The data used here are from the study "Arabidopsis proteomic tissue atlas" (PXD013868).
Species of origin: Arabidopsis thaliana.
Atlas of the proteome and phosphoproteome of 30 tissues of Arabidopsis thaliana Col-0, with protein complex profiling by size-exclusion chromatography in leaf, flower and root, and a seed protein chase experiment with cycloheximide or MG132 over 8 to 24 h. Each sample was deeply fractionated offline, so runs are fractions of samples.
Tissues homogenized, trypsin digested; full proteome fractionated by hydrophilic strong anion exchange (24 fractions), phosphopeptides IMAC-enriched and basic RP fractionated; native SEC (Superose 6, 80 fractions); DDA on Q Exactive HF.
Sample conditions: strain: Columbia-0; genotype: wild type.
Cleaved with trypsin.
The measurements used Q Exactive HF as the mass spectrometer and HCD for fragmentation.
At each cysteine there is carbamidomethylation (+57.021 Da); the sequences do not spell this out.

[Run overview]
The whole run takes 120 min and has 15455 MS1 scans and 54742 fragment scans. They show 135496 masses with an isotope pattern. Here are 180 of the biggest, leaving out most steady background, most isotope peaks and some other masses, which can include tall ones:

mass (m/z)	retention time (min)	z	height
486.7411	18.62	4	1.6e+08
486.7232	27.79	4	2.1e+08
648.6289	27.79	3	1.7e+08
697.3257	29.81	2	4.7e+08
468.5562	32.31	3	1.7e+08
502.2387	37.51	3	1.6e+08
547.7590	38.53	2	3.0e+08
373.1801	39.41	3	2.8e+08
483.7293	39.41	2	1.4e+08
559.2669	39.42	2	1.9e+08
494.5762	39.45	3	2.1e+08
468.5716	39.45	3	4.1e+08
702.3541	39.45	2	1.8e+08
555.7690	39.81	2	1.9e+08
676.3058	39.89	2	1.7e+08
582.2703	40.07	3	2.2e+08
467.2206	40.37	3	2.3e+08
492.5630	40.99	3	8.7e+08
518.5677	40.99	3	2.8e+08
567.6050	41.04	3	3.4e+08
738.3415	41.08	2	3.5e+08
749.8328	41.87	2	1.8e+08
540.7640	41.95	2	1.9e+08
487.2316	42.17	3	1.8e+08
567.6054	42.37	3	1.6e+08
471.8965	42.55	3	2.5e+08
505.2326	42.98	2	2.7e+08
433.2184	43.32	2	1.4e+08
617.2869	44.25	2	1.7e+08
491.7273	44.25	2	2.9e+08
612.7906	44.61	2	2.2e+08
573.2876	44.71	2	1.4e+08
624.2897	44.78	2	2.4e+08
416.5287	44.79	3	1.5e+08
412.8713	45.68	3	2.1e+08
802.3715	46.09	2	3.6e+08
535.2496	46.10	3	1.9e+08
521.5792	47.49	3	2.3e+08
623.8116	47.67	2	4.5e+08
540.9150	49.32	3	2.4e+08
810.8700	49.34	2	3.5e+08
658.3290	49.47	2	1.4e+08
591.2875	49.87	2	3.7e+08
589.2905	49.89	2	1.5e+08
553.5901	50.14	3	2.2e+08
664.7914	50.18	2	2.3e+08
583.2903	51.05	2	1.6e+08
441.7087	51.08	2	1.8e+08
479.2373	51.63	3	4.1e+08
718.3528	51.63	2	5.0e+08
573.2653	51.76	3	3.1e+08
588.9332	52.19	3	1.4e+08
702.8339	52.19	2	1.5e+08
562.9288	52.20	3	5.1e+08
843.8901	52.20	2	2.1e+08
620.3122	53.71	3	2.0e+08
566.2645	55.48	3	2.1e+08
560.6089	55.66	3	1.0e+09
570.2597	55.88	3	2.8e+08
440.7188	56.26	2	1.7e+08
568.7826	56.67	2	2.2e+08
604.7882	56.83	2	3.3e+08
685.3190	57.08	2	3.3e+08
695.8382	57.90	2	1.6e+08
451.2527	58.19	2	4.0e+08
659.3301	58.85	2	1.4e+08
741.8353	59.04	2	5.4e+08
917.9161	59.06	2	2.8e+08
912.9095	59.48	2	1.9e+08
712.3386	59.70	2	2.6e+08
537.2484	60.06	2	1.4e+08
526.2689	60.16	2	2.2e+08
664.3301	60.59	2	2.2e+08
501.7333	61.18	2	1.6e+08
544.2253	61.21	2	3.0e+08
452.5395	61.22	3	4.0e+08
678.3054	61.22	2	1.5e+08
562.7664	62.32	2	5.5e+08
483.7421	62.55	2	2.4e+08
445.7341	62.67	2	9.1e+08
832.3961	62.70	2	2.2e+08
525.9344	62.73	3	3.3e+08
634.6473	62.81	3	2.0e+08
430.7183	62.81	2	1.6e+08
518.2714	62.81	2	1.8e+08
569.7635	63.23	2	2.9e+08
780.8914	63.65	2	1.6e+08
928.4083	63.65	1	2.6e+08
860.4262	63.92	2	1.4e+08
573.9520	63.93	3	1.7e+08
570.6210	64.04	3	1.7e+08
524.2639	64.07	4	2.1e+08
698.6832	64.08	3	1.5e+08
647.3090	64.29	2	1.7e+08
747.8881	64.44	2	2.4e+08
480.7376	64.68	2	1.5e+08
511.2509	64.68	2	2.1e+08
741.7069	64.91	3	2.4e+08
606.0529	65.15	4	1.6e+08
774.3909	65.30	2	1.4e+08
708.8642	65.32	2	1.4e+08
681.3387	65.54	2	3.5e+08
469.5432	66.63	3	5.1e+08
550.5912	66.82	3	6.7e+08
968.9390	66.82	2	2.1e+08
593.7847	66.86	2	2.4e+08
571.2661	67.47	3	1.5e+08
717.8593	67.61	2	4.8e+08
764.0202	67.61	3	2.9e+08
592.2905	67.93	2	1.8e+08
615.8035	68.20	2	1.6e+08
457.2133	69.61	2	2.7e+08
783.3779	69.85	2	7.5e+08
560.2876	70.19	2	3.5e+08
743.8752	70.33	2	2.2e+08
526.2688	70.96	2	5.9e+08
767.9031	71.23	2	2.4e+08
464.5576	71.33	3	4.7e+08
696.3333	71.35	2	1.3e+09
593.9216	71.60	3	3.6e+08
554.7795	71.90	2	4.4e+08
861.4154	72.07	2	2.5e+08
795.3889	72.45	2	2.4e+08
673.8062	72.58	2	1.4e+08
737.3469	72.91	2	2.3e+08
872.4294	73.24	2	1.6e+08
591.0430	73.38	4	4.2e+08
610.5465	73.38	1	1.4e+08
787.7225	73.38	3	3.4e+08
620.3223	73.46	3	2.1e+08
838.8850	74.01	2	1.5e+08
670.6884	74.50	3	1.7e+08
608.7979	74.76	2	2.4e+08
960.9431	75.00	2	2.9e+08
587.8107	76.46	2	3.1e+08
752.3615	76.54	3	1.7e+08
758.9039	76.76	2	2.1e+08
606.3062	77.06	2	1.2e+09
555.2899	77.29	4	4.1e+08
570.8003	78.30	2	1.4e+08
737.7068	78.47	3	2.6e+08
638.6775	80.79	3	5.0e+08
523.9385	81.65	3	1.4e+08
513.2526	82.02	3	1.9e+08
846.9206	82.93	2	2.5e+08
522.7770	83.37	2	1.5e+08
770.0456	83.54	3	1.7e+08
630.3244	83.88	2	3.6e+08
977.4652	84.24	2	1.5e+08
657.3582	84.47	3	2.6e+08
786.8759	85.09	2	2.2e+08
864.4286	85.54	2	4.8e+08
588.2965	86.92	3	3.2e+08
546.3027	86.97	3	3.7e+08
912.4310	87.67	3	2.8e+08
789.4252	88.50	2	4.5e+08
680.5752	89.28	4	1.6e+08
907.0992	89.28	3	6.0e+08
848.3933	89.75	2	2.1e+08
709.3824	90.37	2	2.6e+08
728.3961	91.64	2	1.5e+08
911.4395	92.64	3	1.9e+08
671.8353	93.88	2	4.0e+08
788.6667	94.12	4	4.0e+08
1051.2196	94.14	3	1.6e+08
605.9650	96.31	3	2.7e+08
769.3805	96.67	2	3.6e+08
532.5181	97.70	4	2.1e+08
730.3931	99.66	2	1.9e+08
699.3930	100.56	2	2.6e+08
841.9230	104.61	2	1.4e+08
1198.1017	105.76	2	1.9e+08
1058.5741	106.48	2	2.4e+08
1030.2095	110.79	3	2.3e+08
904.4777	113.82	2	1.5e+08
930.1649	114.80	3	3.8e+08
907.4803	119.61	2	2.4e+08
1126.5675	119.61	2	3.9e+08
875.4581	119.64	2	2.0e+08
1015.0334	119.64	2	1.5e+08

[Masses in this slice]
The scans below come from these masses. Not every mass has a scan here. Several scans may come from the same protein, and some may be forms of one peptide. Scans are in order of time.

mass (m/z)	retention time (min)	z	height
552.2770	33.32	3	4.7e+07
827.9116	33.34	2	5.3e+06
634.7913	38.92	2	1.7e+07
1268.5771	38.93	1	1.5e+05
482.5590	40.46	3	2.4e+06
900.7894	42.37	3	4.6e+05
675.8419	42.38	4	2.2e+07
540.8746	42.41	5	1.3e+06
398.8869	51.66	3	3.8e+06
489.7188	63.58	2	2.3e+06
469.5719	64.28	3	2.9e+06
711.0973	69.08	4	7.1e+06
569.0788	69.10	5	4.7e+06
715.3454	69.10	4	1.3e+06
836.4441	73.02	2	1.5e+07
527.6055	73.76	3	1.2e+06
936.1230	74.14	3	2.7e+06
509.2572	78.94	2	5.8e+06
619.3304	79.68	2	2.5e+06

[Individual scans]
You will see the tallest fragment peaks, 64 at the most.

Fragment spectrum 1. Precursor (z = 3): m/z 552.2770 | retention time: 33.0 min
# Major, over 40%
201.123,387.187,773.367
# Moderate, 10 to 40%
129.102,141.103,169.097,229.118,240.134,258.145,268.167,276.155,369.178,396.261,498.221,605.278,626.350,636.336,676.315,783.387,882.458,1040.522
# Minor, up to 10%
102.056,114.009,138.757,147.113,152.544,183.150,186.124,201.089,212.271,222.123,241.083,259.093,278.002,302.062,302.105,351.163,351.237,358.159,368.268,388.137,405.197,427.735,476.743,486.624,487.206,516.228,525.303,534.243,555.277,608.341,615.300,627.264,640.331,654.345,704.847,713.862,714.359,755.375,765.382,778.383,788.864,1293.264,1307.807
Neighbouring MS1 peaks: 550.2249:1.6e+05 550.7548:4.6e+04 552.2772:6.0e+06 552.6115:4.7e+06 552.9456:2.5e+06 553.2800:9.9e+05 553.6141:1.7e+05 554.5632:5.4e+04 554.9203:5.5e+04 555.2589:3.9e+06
Candidates:
- VEEEKPAVPAAEEEK (confident)
From: Patellin-1 (PATL1, Q56WK6)
Annotation: 147.113: y1, 276.155: y2, 405.197: y3, 534.243: y4, 605.278: y5, 676.315: y6, 773.367: y7, 387.187: y7++, 1040.522: y10, 713.862: y13++, 778.383: y14++, 229.118: b2, 358.159: b3, 487.206: b4, 615.300: b5, 783.387: b7, 882.458: b8, 129.102: y1-H2O, 258.145: y2-H2O, 516.228: y4-H2O, 640.331: y12-H2O++, 704.847: y13-H2O++, 765.382: b7-H2O, 201.123: a2, 141.103: internal-PA-CO, 169.097: internal-PA, 201.089: internal-AE, 240.134: internal-PAA, 241.083: internal-EE-H2O, 259.093: internal-EE, 268.167: internal-PAV, 369.178: internal-PAAE, 388.137: internal-EEE, 396.261: internal-KPAV, 498.221: internal-PAAEE, 627.264: internal-PAAEEE, 102.056: immonium E, 714.359: y13++ isotope

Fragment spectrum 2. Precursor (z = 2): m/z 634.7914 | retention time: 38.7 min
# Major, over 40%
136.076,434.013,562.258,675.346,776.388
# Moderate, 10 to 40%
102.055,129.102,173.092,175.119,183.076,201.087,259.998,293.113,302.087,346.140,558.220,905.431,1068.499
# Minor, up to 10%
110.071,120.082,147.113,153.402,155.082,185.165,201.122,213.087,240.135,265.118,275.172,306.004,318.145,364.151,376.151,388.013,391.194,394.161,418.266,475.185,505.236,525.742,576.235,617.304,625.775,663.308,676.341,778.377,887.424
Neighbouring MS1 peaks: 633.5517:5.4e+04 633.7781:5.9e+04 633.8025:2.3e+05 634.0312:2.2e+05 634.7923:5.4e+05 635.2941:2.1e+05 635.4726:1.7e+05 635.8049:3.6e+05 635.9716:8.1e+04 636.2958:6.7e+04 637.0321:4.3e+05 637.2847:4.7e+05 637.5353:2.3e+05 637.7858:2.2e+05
Candidates:
- EAYETLGNSER (confident)
From: Chaperone protein dnaJ 1, mitochondrial (ATJ1, Q38813)
Annotation: 175.119: y1, 391.194: y3, 505.236: y4, 562.258: y5, 675.346: y6, 776.388: y7, 905.431: y8, 1068.499: y9, 201.087: b2, 364.151: b3, 887.424: y8-H2O, 525.742: y9-H2O++, 183.076: b2-H2O, 346.140: b3-H2O, 475.185: b4-H2O, 576.235: b5-H2O, 102.055: a1, 173.092: a2, 265.118: internal-YE-CO, 293.113: internal-YE, 376.151: internal-YET-H2O, 394.161: internal-YET, 136.076: immonium Y

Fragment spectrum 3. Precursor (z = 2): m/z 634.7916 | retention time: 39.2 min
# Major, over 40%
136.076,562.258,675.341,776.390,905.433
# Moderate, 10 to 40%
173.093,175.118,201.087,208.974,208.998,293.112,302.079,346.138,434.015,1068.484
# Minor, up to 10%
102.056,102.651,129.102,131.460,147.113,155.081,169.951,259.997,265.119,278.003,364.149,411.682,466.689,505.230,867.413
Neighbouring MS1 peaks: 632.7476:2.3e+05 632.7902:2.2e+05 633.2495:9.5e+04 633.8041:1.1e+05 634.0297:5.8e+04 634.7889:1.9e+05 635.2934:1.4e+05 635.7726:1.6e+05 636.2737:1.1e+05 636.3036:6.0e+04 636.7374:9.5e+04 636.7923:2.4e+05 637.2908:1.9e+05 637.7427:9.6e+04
The same precursor as scan 2. Shared peaks include scan 2's b3, y1, y4, y5, y6, y7, y8 and y9.
Candidates:
- EAYETLGNSER (confident)
From: Chaperone protein dnaJ 1, mitochondrial (ATJ1, Q38813)
Annotation: 175.118: y1, 505.230: y4, 562.258: y5, 675.341: y6, 776.390: y7, 905.433: y8, 1068.484: y9, 201.087: b2, 364.149: b3, 346.138: b3-H2O, 102.056: a1, 173.093: a2, 265.119: internal-YE-CO, 293.112: internal-YE, 136.076: immonium Y

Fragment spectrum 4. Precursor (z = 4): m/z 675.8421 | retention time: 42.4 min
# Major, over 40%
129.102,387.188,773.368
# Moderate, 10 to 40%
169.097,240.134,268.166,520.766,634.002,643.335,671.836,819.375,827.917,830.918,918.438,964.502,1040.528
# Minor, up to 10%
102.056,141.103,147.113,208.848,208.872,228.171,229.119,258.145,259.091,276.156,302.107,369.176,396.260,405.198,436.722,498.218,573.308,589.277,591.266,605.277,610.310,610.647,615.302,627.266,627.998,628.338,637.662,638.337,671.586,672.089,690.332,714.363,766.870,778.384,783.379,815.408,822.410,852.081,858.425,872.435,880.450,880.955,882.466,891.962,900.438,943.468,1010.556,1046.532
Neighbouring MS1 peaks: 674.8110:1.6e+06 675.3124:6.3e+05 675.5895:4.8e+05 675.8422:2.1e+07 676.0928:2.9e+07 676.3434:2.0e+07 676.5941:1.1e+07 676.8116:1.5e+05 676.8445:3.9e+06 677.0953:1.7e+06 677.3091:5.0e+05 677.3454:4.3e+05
Compared with scan 1, this peptide measures about 1045.53 Da heavier. Shared peaks include that scan's y1, y2, y3, y5, y7, y10 and y14++.
Candidates:
- KEETTTEVKVEEEKPAVPAAEEEK (confident)
From: Patellin-1 (PATL1, Q56WK6)
Annotation: 147.113: y1, 276.156: y2, 405.198: y3, 605.277: y5, 773.368: y7, 872.435: y8, 436.722: y8++, 943.468: y9, 1040.528: y10, 520.766: y10++, 778.384: y14++, 827.917: y15++, 891.962: y16++, 627.998: y17+++, 258.145: b2, 387.188: b3, 589.277: b5, 690.332: b6, 819.375: b7, 918.438: b8, 1046.532: b9, 573.308: b10++, 766.870: b13++, 830.918: b14++, 610.310: b16+++, 964.502: b17++, 643.335: b17+++, 852.081: b23+++, 129.102: y1-H2O, 240.134: b2-H2O, 369.176: b3-H2O, 900.438: b8-H2O, 822.410: b14-NH3++, 671.586: precursor-NH3++++, 141.103: internal-PA-CO, 169.097: internal-PA, 228.171: internal-VK, 229.119: internal-EV, 259.091: internal-EE, 268.166: internal-PAV, 396.260: internal-KPAV, 498.218: internal-PAAEE, 627.266: internal-PAAEEE, 102.056: immonium E, 610.647: b16+++ isotope, 628.338: y17+++ isotope, 671.836: precursor-NH3++++ isotope, 672.089: precursor-NH3++++ 2nd isotope

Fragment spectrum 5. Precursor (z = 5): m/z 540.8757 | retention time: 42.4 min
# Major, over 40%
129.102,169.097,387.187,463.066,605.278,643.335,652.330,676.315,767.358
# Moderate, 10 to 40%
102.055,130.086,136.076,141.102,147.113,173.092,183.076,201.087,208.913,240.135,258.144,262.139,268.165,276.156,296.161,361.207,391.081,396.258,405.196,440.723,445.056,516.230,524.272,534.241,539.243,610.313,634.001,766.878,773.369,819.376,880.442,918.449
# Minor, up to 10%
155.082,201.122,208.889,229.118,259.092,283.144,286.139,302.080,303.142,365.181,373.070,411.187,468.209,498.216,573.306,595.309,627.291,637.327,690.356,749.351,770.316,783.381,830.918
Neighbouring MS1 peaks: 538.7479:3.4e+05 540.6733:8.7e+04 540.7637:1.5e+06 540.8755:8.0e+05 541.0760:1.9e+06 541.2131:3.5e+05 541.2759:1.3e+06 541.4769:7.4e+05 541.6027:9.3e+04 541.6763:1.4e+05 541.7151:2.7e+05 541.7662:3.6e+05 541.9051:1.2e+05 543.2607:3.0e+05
The same neutral mass as scan 4, in a different charge state and at about the same time. The peaks in common include that scan's b14++, b16+++, b17+++, y1, y2, y3, y5 and y7.
Candidates:
- KEETTTEVKVEEEKPAVPAAEEEK (confident)
From: Patellin-1 (PATL1, Q56WK6)
Annotation: 147.113: y1, 276.156: y2, 405.196: y3, 534.241: y4, 605.278: y5, 303.142: y5++, 676.315: y6, 773.369: y7, 258.144: b2, 387.187: b3, 819.376: b7, 918.449: b8, 573.306: b10++, 766.878: b13++, 830.918: b14++, 610.313: b16+++, 643.335: b17+++, 129.102: y1-H2O, 130.086: y1-NH3, 516.230: y4-H2O, 240.135: b2-H2O, 286.139: b5-H2O++, 141.102: internal-PA-CO, 169.097: internal-PA, 201.122: internal-EV-CO, 229.118: internal-EV, 259.092: internal-EE, 268.165: internal-PAV, 396.258: internal-KPAV, 498.216: internal-PAAEE, 102.055: immonium E
Further peaks fit a co-eluting peptide: EAIDGAYVDK, charge 2, m/z 540.76; its peaks: 201.087: b2, 262.139: y2, 361.207: y3, 524.272: y4, 595.309: y5, 652.330: y6, 767.358: y7, 880.442: y8

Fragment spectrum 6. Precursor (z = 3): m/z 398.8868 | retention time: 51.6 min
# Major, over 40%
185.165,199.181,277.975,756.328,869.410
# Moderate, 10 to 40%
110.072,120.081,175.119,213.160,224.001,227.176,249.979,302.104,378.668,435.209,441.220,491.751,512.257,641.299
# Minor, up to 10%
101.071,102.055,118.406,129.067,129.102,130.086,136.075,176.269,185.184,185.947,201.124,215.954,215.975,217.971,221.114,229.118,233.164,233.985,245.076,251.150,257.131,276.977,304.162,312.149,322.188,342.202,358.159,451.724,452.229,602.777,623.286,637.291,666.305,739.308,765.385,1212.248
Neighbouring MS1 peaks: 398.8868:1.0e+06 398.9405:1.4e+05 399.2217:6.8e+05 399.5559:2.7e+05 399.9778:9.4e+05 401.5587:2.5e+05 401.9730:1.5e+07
Candidates:
- VIILDEAHER (probable)
- VIIIDEAHER (unlikely)
The sequence fits with Ile and with Leu.
From: Probable pre-mRNA-splicing factor ATP-dependent RNA helicase DEAH2 (At3g62310, Q9LZQ9) (or a close relative)
Annotation (first sequence): 175.119: y1, 304.162: y2, 441.220: y3, 221.114: y3++, 512.257: y4, 641.299: y5, 756.328: y6, 378.668: y6++, 869.410: y7, 435.209: y7++, 491.751: y8++, 213.160: b2, 623.286: y5-H2O, 312.149: y5-H2O++, 185.165: a2, 199.181: internal-II-CO, 201.124: internal-LD-CO, 227.176: internal-II, 229.118: internal-LD, 245.076: internal-DE, 342.202: internal-ILD, 358.159: internal-LDE, 102.055: immonium E, 110.072: immonium H

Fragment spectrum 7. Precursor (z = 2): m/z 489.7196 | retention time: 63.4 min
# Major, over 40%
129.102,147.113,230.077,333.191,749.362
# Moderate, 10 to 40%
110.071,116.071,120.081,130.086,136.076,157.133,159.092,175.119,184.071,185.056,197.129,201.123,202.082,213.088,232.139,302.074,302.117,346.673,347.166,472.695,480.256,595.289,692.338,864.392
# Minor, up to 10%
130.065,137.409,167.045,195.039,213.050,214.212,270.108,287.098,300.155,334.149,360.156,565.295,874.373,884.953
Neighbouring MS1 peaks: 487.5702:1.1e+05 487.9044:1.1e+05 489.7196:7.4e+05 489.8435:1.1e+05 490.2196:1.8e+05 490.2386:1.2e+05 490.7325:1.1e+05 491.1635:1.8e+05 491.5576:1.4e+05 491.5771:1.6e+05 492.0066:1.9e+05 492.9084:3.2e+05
Candidates:
- NDGPDFWK (confident)
From: hypothetical protein (AT9943_LOCUS5896, A0A7G2EA08)
Annotation: 147.113: y1, 333.191: y2, 480.256: y3, 595.289: y4, 692.338: y5, 346.673: y5++, 749.362: y6, 864.392: y7, 230.077: b2, 287.098: b3, 129.102: y1-H2O, 130.086: y1-NH3, 213.050: b2-NH3, 202.082: a2, 213.088: internal-PD, 270.108: internal-DGP, 360.156: internal-PDF, 120.081: immonium F, 159.092: immonium W

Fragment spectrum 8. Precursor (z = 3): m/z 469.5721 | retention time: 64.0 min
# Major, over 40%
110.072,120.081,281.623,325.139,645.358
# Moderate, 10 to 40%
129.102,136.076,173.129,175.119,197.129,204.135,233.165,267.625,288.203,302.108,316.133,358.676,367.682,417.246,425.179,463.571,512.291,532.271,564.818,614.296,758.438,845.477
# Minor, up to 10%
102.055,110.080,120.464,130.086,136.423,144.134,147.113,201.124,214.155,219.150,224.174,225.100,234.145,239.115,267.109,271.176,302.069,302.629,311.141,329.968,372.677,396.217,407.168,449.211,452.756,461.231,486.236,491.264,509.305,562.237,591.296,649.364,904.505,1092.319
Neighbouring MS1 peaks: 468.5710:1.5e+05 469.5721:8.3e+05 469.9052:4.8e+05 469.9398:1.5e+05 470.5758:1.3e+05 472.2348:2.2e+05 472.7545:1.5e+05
Candidates:
- HESAHSILDELR (confident)
From: hypothetical protein (AT9943_LOCUS5896, A0A7G2EA08)
Annotation: 175.119: y1, 288.203: y2, 417.246: y3, 532.271: y4, 645.358: y5, 758.438: y6, 845.477: y7, 267.109: b2, 425.179: b4, 562.237: b5, 281.623: b5++, 325.139: b6++, 271.176: y2-NH3, 407.168: b4-H2O, 316.133: b6-H2O++, 372.677: b7-H2O++, 239.115: a2, 463.571: precursor-H2O+++, 173.129: internal-SI-CO, 201.124: internal-SI, 225.100: internal-HS, 102.055: immonium E, 110.072: immonium H

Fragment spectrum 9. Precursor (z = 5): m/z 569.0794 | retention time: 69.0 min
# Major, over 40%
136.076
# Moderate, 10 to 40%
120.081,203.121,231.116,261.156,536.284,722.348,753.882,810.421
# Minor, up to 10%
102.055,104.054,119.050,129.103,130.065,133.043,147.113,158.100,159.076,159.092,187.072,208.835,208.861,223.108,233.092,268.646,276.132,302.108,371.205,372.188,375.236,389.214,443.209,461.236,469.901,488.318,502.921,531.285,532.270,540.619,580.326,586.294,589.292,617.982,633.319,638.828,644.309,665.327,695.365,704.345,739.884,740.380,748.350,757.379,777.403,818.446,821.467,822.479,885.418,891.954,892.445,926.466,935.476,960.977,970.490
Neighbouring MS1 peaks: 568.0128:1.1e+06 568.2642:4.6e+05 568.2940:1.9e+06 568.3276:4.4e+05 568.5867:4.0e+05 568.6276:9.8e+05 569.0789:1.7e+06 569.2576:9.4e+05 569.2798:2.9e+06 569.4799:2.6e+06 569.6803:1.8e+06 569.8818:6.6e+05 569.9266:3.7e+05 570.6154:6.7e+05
Candidates:
- MVFAHGVDKEGHVVIYSSYGEFQNK (confident)
From: Patellin-1 (PATL1, Q56WK6)
Annotation: 147.113: y1, 261.156: y2, 389.214: y3, 536.284: y4, 268.646: y4++, 665.327: y5, 722.348: y6, 885.418: y7, 443.209: y7++, 231.116: b2, 704.345: b13++, 469.901: b13+++, 753.882: b14++, 502.921: b14+++, 810.421: b15++, 540.619: b15+++, 891.954: b16++, 935.476: b17++, 129.103: y1-H2O, 371.205: y3-H2O, 926.466: b17-H2O++, 203.121: a2, 159.076: internal-EG-CO, 187.072: internal-EG, 276.132: internal-FQ, 102.055: immonium E, 104.054: immonium M, 120.081: immonium F, 136.076: immonium Y

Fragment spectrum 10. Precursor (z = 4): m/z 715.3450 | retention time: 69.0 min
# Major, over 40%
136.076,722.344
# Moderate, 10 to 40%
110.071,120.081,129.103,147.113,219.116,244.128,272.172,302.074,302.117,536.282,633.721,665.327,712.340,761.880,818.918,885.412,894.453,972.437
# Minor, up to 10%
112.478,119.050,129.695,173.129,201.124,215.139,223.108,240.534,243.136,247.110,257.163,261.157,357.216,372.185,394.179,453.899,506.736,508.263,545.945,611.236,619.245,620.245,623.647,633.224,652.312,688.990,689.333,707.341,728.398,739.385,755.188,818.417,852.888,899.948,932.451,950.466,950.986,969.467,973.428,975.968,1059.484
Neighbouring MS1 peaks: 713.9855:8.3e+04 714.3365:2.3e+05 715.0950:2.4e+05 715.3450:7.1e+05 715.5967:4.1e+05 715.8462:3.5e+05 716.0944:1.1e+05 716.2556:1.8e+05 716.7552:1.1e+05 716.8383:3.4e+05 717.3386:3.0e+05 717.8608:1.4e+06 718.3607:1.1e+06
Candidates:
- M[+15.9949]VFAHGVDKEGHVVIYSSYGEFQNK via the M+1 peak (confident)
From: Patellin-1 (PATL1, Q56WK6)
Annotation: 147.113: y1, 261.157: y2, 536.282: y4, 665.327: y5, 722.344: y6, 885.412: y7, 972.437: y8, 1059.484: y9, 247.110: b2, 394.179: b3, 712.340: b13++, 761.880: b14++, 508.263: b14+++, 818.417: b15++, 545.945: b15+++, 899.948: b16++, 129.103: y1-H2O, 244.128: y2-NH3, 372.185: y3-NH3, 219.116: a2, 110.071: immonium H, 120.081: immonium F, 136.076: immonium Y, 818.918: b15++ isotope

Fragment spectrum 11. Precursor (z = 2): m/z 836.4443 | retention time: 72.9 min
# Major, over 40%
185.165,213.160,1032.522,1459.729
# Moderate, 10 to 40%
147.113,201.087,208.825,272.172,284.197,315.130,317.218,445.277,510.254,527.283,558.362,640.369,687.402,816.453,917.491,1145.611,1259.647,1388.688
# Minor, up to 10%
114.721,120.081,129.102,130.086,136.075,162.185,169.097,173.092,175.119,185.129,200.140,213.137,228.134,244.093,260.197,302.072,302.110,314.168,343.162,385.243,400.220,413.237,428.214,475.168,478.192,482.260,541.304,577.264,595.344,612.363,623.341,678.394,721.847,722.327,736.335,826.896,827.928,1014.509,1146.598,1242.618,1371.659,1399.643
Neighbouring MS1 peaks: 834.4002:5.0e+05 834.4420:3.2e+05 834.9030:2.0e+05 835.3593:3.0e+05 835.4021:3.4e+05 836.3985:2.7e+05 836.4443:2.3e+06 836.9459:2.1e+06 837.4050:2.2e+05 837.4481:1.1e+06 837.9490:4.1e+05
Candidates:
- VIAENIDTEEIQGLK (confident)
From: Calcium-dependent protein kinase 9 (CPK9, Q38868) (or a close relative)
Annotation: 147.113: y1, 260.197: y2, 317.218: y3, 445.277: y4, 558.362: y5, 687.402: y6, 816.453: y7, 917.491: y8, 1032.522: y9, 1145.611: y10, 1259.647: y11, 1388.688: y12, 1459.729: y13, 213.160: b2, 284.197: b3, 413.237: b4, 527.283: b5, 640.369: b6, 129.102: y1-H2O, 130.086: y1-NH3, 1014.509: y9-H2O, 1242.618: y11-NH3, 1371.659: y12-NH3, 721.847: y13-NH3++, 510.254: b5-NH3, 623.341: b6-NH3, 185.165: a2, 385.243: a4, 827.928: precursor-NH3++, 173.092: internal-AE-CO, 185.129: internal-IA, 200.140: internal-NI-CO, 201.087: internal-AE, 228.134: internal-NI, 244.093: internal-EN, 315.130: internal-AEN, 343.162: internal-NID, 428.214: internal-IAEN, 475.168: internal-DTEE

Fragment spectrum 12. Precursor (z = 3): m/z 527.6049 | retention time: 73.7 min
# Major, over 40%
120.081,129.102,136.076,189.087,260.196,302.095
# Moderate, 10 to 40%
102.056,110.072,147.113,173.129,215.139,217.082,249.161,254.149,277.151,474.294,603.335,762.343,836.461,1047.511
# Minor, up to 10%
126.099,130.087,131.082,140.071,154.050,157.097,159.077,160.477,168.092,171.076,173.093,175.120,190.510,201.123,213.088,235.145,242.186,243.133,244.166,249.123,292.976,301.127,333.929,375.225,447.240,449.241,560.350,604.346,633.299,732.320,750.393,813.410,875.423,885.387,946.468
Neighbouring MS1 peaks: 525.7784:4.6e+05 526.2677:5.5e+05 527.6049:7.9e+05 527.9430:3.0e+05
Candidates:
- ASLYVTAIEDAHYK (confident)
From: Probable protein arginine N-methyltransferase 1.2 (PRMT12, O82210)
Annotation: 147.113: y1, 447.240: y3, 633.299: y5, 762.343: y6, 875.423: y7, 946.468: y8, 1047.511: y9, 159.077: b2, 129.102: y1-H2O, 130.087: y1-NH3, 254.149: b3-H2O, 131.082: a2, 244.166: a3, 102.056: immonium E, 110.072: immonium H, 136.076: immonium Y

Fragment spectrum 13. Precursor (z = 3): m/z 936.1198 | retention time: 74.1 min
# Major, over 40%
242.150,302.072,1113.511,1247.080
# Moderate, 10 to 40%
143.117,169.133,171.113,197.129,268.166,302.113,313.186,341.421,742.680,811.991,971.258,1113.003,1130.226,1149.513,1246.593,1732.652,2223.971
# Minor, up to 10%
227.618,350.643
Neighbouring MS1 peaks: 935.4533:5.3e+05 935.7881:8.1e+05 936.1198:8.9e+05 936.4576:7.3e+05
Candidates:
- AVAAPVAPPSADSAEDREQLAESYGFR via the M+2 peak (possible)
- AVAAPVAPPSADSAEDREQ[+0.9840]LAESYGFR via the M+1 peak (unlikely)
The extra dalton could be deamidation or an isotope peak.
From: Omega-6 fatty acid desaturase, chloroplastic (FAD6, P46312), if the peptide is right
Annotation (first sequence): 1113.003: y20++, 1246.593: y23++, 171.113: b2, 242.150: b3, 313.186: b4, 143.117: a2, 268.166: internal-APV, 1113.511: y20++ isotope

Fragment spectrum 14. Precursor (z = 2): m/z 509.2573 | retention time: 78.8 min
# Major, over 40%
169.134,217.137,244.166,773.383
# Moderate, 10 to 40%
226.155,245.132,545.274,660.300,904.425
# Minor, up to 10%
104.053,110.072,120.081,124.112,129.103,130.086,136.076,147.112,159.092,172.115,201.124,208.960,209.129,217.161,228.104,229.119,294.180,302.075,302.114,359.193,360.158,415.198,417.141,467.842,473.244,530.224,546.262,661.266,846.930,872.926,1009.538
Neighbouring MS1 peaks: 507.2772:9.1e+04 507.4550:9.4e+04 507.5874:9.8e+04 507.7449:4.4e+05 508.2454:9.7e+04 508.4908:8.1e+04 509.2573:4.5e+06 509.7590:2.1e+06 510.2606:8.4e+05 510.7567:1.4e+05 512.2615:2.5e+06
Candidates:
- IMLDWDPK (confident)
From: Small ribosomal subunit protein uS3x (RPS3C, Q9FJA6)
Annotation: 147.112: y1, 244.166: y2, 359.193: y3, 545.274: y4, 660.300: y5, 773.383: y6, 904.425: y7, 245.132: b2, 473.244: b4, 129.103: y1-H2O, 130.086: y1-NH3, 226.155: y2-H2O, 217.137: a2, 201.124: internal-LD-CO, 229.119: internal-LD, 302.114: internal-DW, 360.158: internal-MLD, 415.198: internal-LDW, 417.141: internal-DWD, 530.224: internal-LDWD, 104.053: immonium M, 159.092: immonium W

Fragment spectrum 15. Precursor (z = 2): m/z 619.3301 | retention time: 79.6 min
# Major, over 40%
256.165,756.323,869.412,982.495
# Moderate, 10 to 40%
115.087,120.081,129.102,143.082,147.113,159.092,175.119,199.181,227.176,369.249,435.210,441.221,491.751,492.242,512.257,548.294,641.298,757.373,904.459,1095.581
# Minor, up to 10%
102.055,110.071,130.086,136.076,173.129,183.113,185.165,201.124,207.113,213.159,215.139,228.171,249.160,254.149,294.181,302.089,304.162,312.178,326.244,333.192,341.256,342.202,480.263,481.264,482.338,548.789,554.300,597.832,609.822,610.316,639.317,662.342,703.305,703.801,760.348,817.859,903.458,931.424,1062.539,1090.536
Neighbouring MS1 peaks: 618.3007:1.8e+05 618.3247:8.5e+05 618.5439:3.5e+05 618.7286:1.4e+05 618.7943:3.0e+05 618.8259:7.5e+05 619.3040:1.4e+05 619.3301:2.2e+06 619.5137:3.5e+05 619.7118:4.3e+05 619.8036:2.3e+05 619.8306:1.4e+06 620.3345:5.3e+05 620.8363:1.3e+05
Compared with scan 6, this peptide measures about 43.01 Da heavier. Shared peaks include scan 6's y2, y3, y4, y5, y6, y7, y7++ and y8++. Moved by the same mass: that scan's b2 to 256.165.
Candidates:
- [+43.0058]-VIILDEAHER (likely)
From: Probable pre-mRNA-splicing factor ATP-dependent RNA helicase DEAH2 (At3g62310, Q9LZQ9) (or a close relative), if the peptide is right
Annotation: 175.119: y1, 304.162: y2, 441.221: y3, 512.257: y4, 641.298: y5, 756.323: y6, 869.412: y7, 435.210: y7++, 982.495: y8, 491.751: y8++, 1095.581: y9, 548.294: y9++, 143.082: b1, 256.165: b2, 369.249: b3, 482.338: b4, 115.087: a1, 228.171: a2, 341.256: a3, 199.181: internal-II-CO, 227.176: internal-II, 342.202: internal-ILD, 102.055: immonium E, 110.071: immonium H

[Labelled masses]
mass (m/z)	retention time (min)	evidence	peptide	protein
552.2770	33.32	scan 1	VEEEKPAVPAAEEEK	PATL1
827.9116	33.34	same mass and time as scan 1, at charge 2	VEEEKPAVPAAEEEK	PATL1
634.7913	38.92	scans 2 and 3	EAYETLGNSER	ATJ1
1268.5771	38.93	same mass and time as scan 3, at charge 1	EAYETLGNSER	ATJ1
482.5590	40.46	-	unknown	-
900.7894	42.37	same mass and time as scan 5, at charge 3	KEETTTEVKVEEEKPAVPAAEEEK	PATL1
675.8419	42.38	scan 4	KEETTTEVKVEEEKPAVPAAEEEK	PATL1
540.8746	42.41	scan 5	KEETTTEVKVEEEKPAVPAAEEEK	PATL1
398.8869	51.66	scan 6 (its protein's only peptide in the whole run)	VIILDEAHER	At3g62310 (or a close relative) (rests on one peptide)
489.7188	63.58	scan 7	NDGPDFWK	hypothetical protein (A0A7G2EA08)
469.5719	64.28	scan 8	HESAHSILDELR	hypothetical protein (A0A7G2EA08)
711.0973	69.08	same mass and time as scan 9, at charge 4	MVFAHGVDKEGHVVIYSSYGEFQNK	PATL1
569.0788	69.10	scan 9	MVFAHGVDKEGHVVIYSSYGEFQNK	PATL1
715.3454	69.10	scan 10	M[+15.9949]VFAHGVDKEGHVVIYSSYGEFQNK via the M+1 peak	PATL1
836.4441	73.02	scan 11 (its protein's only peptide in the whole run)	VIAENIDTEEIQGLK	CPK9 (or a close relative) (rests on one peptide)
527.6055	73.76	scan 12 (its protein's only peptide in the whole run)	ASLYVTAIEDAHYK	PRMT12 (rests on one peptide)
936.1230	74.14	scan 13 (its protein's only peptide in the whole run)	AVAAPVAPPSADSAEDREQLAESYGFR via the M+2 peak (only a guess)	FAD6, if the peptide is right (rests on one peptide)
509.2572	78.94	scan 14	IMLDWDPK	RPS3C
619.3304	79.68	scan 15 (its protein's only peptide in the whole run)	[+43.0058]-VIILDEAHER (uncertain)	At3g62310 (or a close relative), if the peptide is right (rests on one peptide)

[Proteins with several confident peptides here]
- Scans 1, 4, 5, 9 and 10: 3 peptides of Patellin-1 (PATL1, Q56WK6). These scans cover residues 144-167 and 305-329 of its 573 residues.
- Scans 7 and 8: 2 peptides of hypothetical protein (AT9943_LOCUS5896, A0A7G2EA08). These scans cover residues 338-349 and 1140-1147 of its 1469 residues.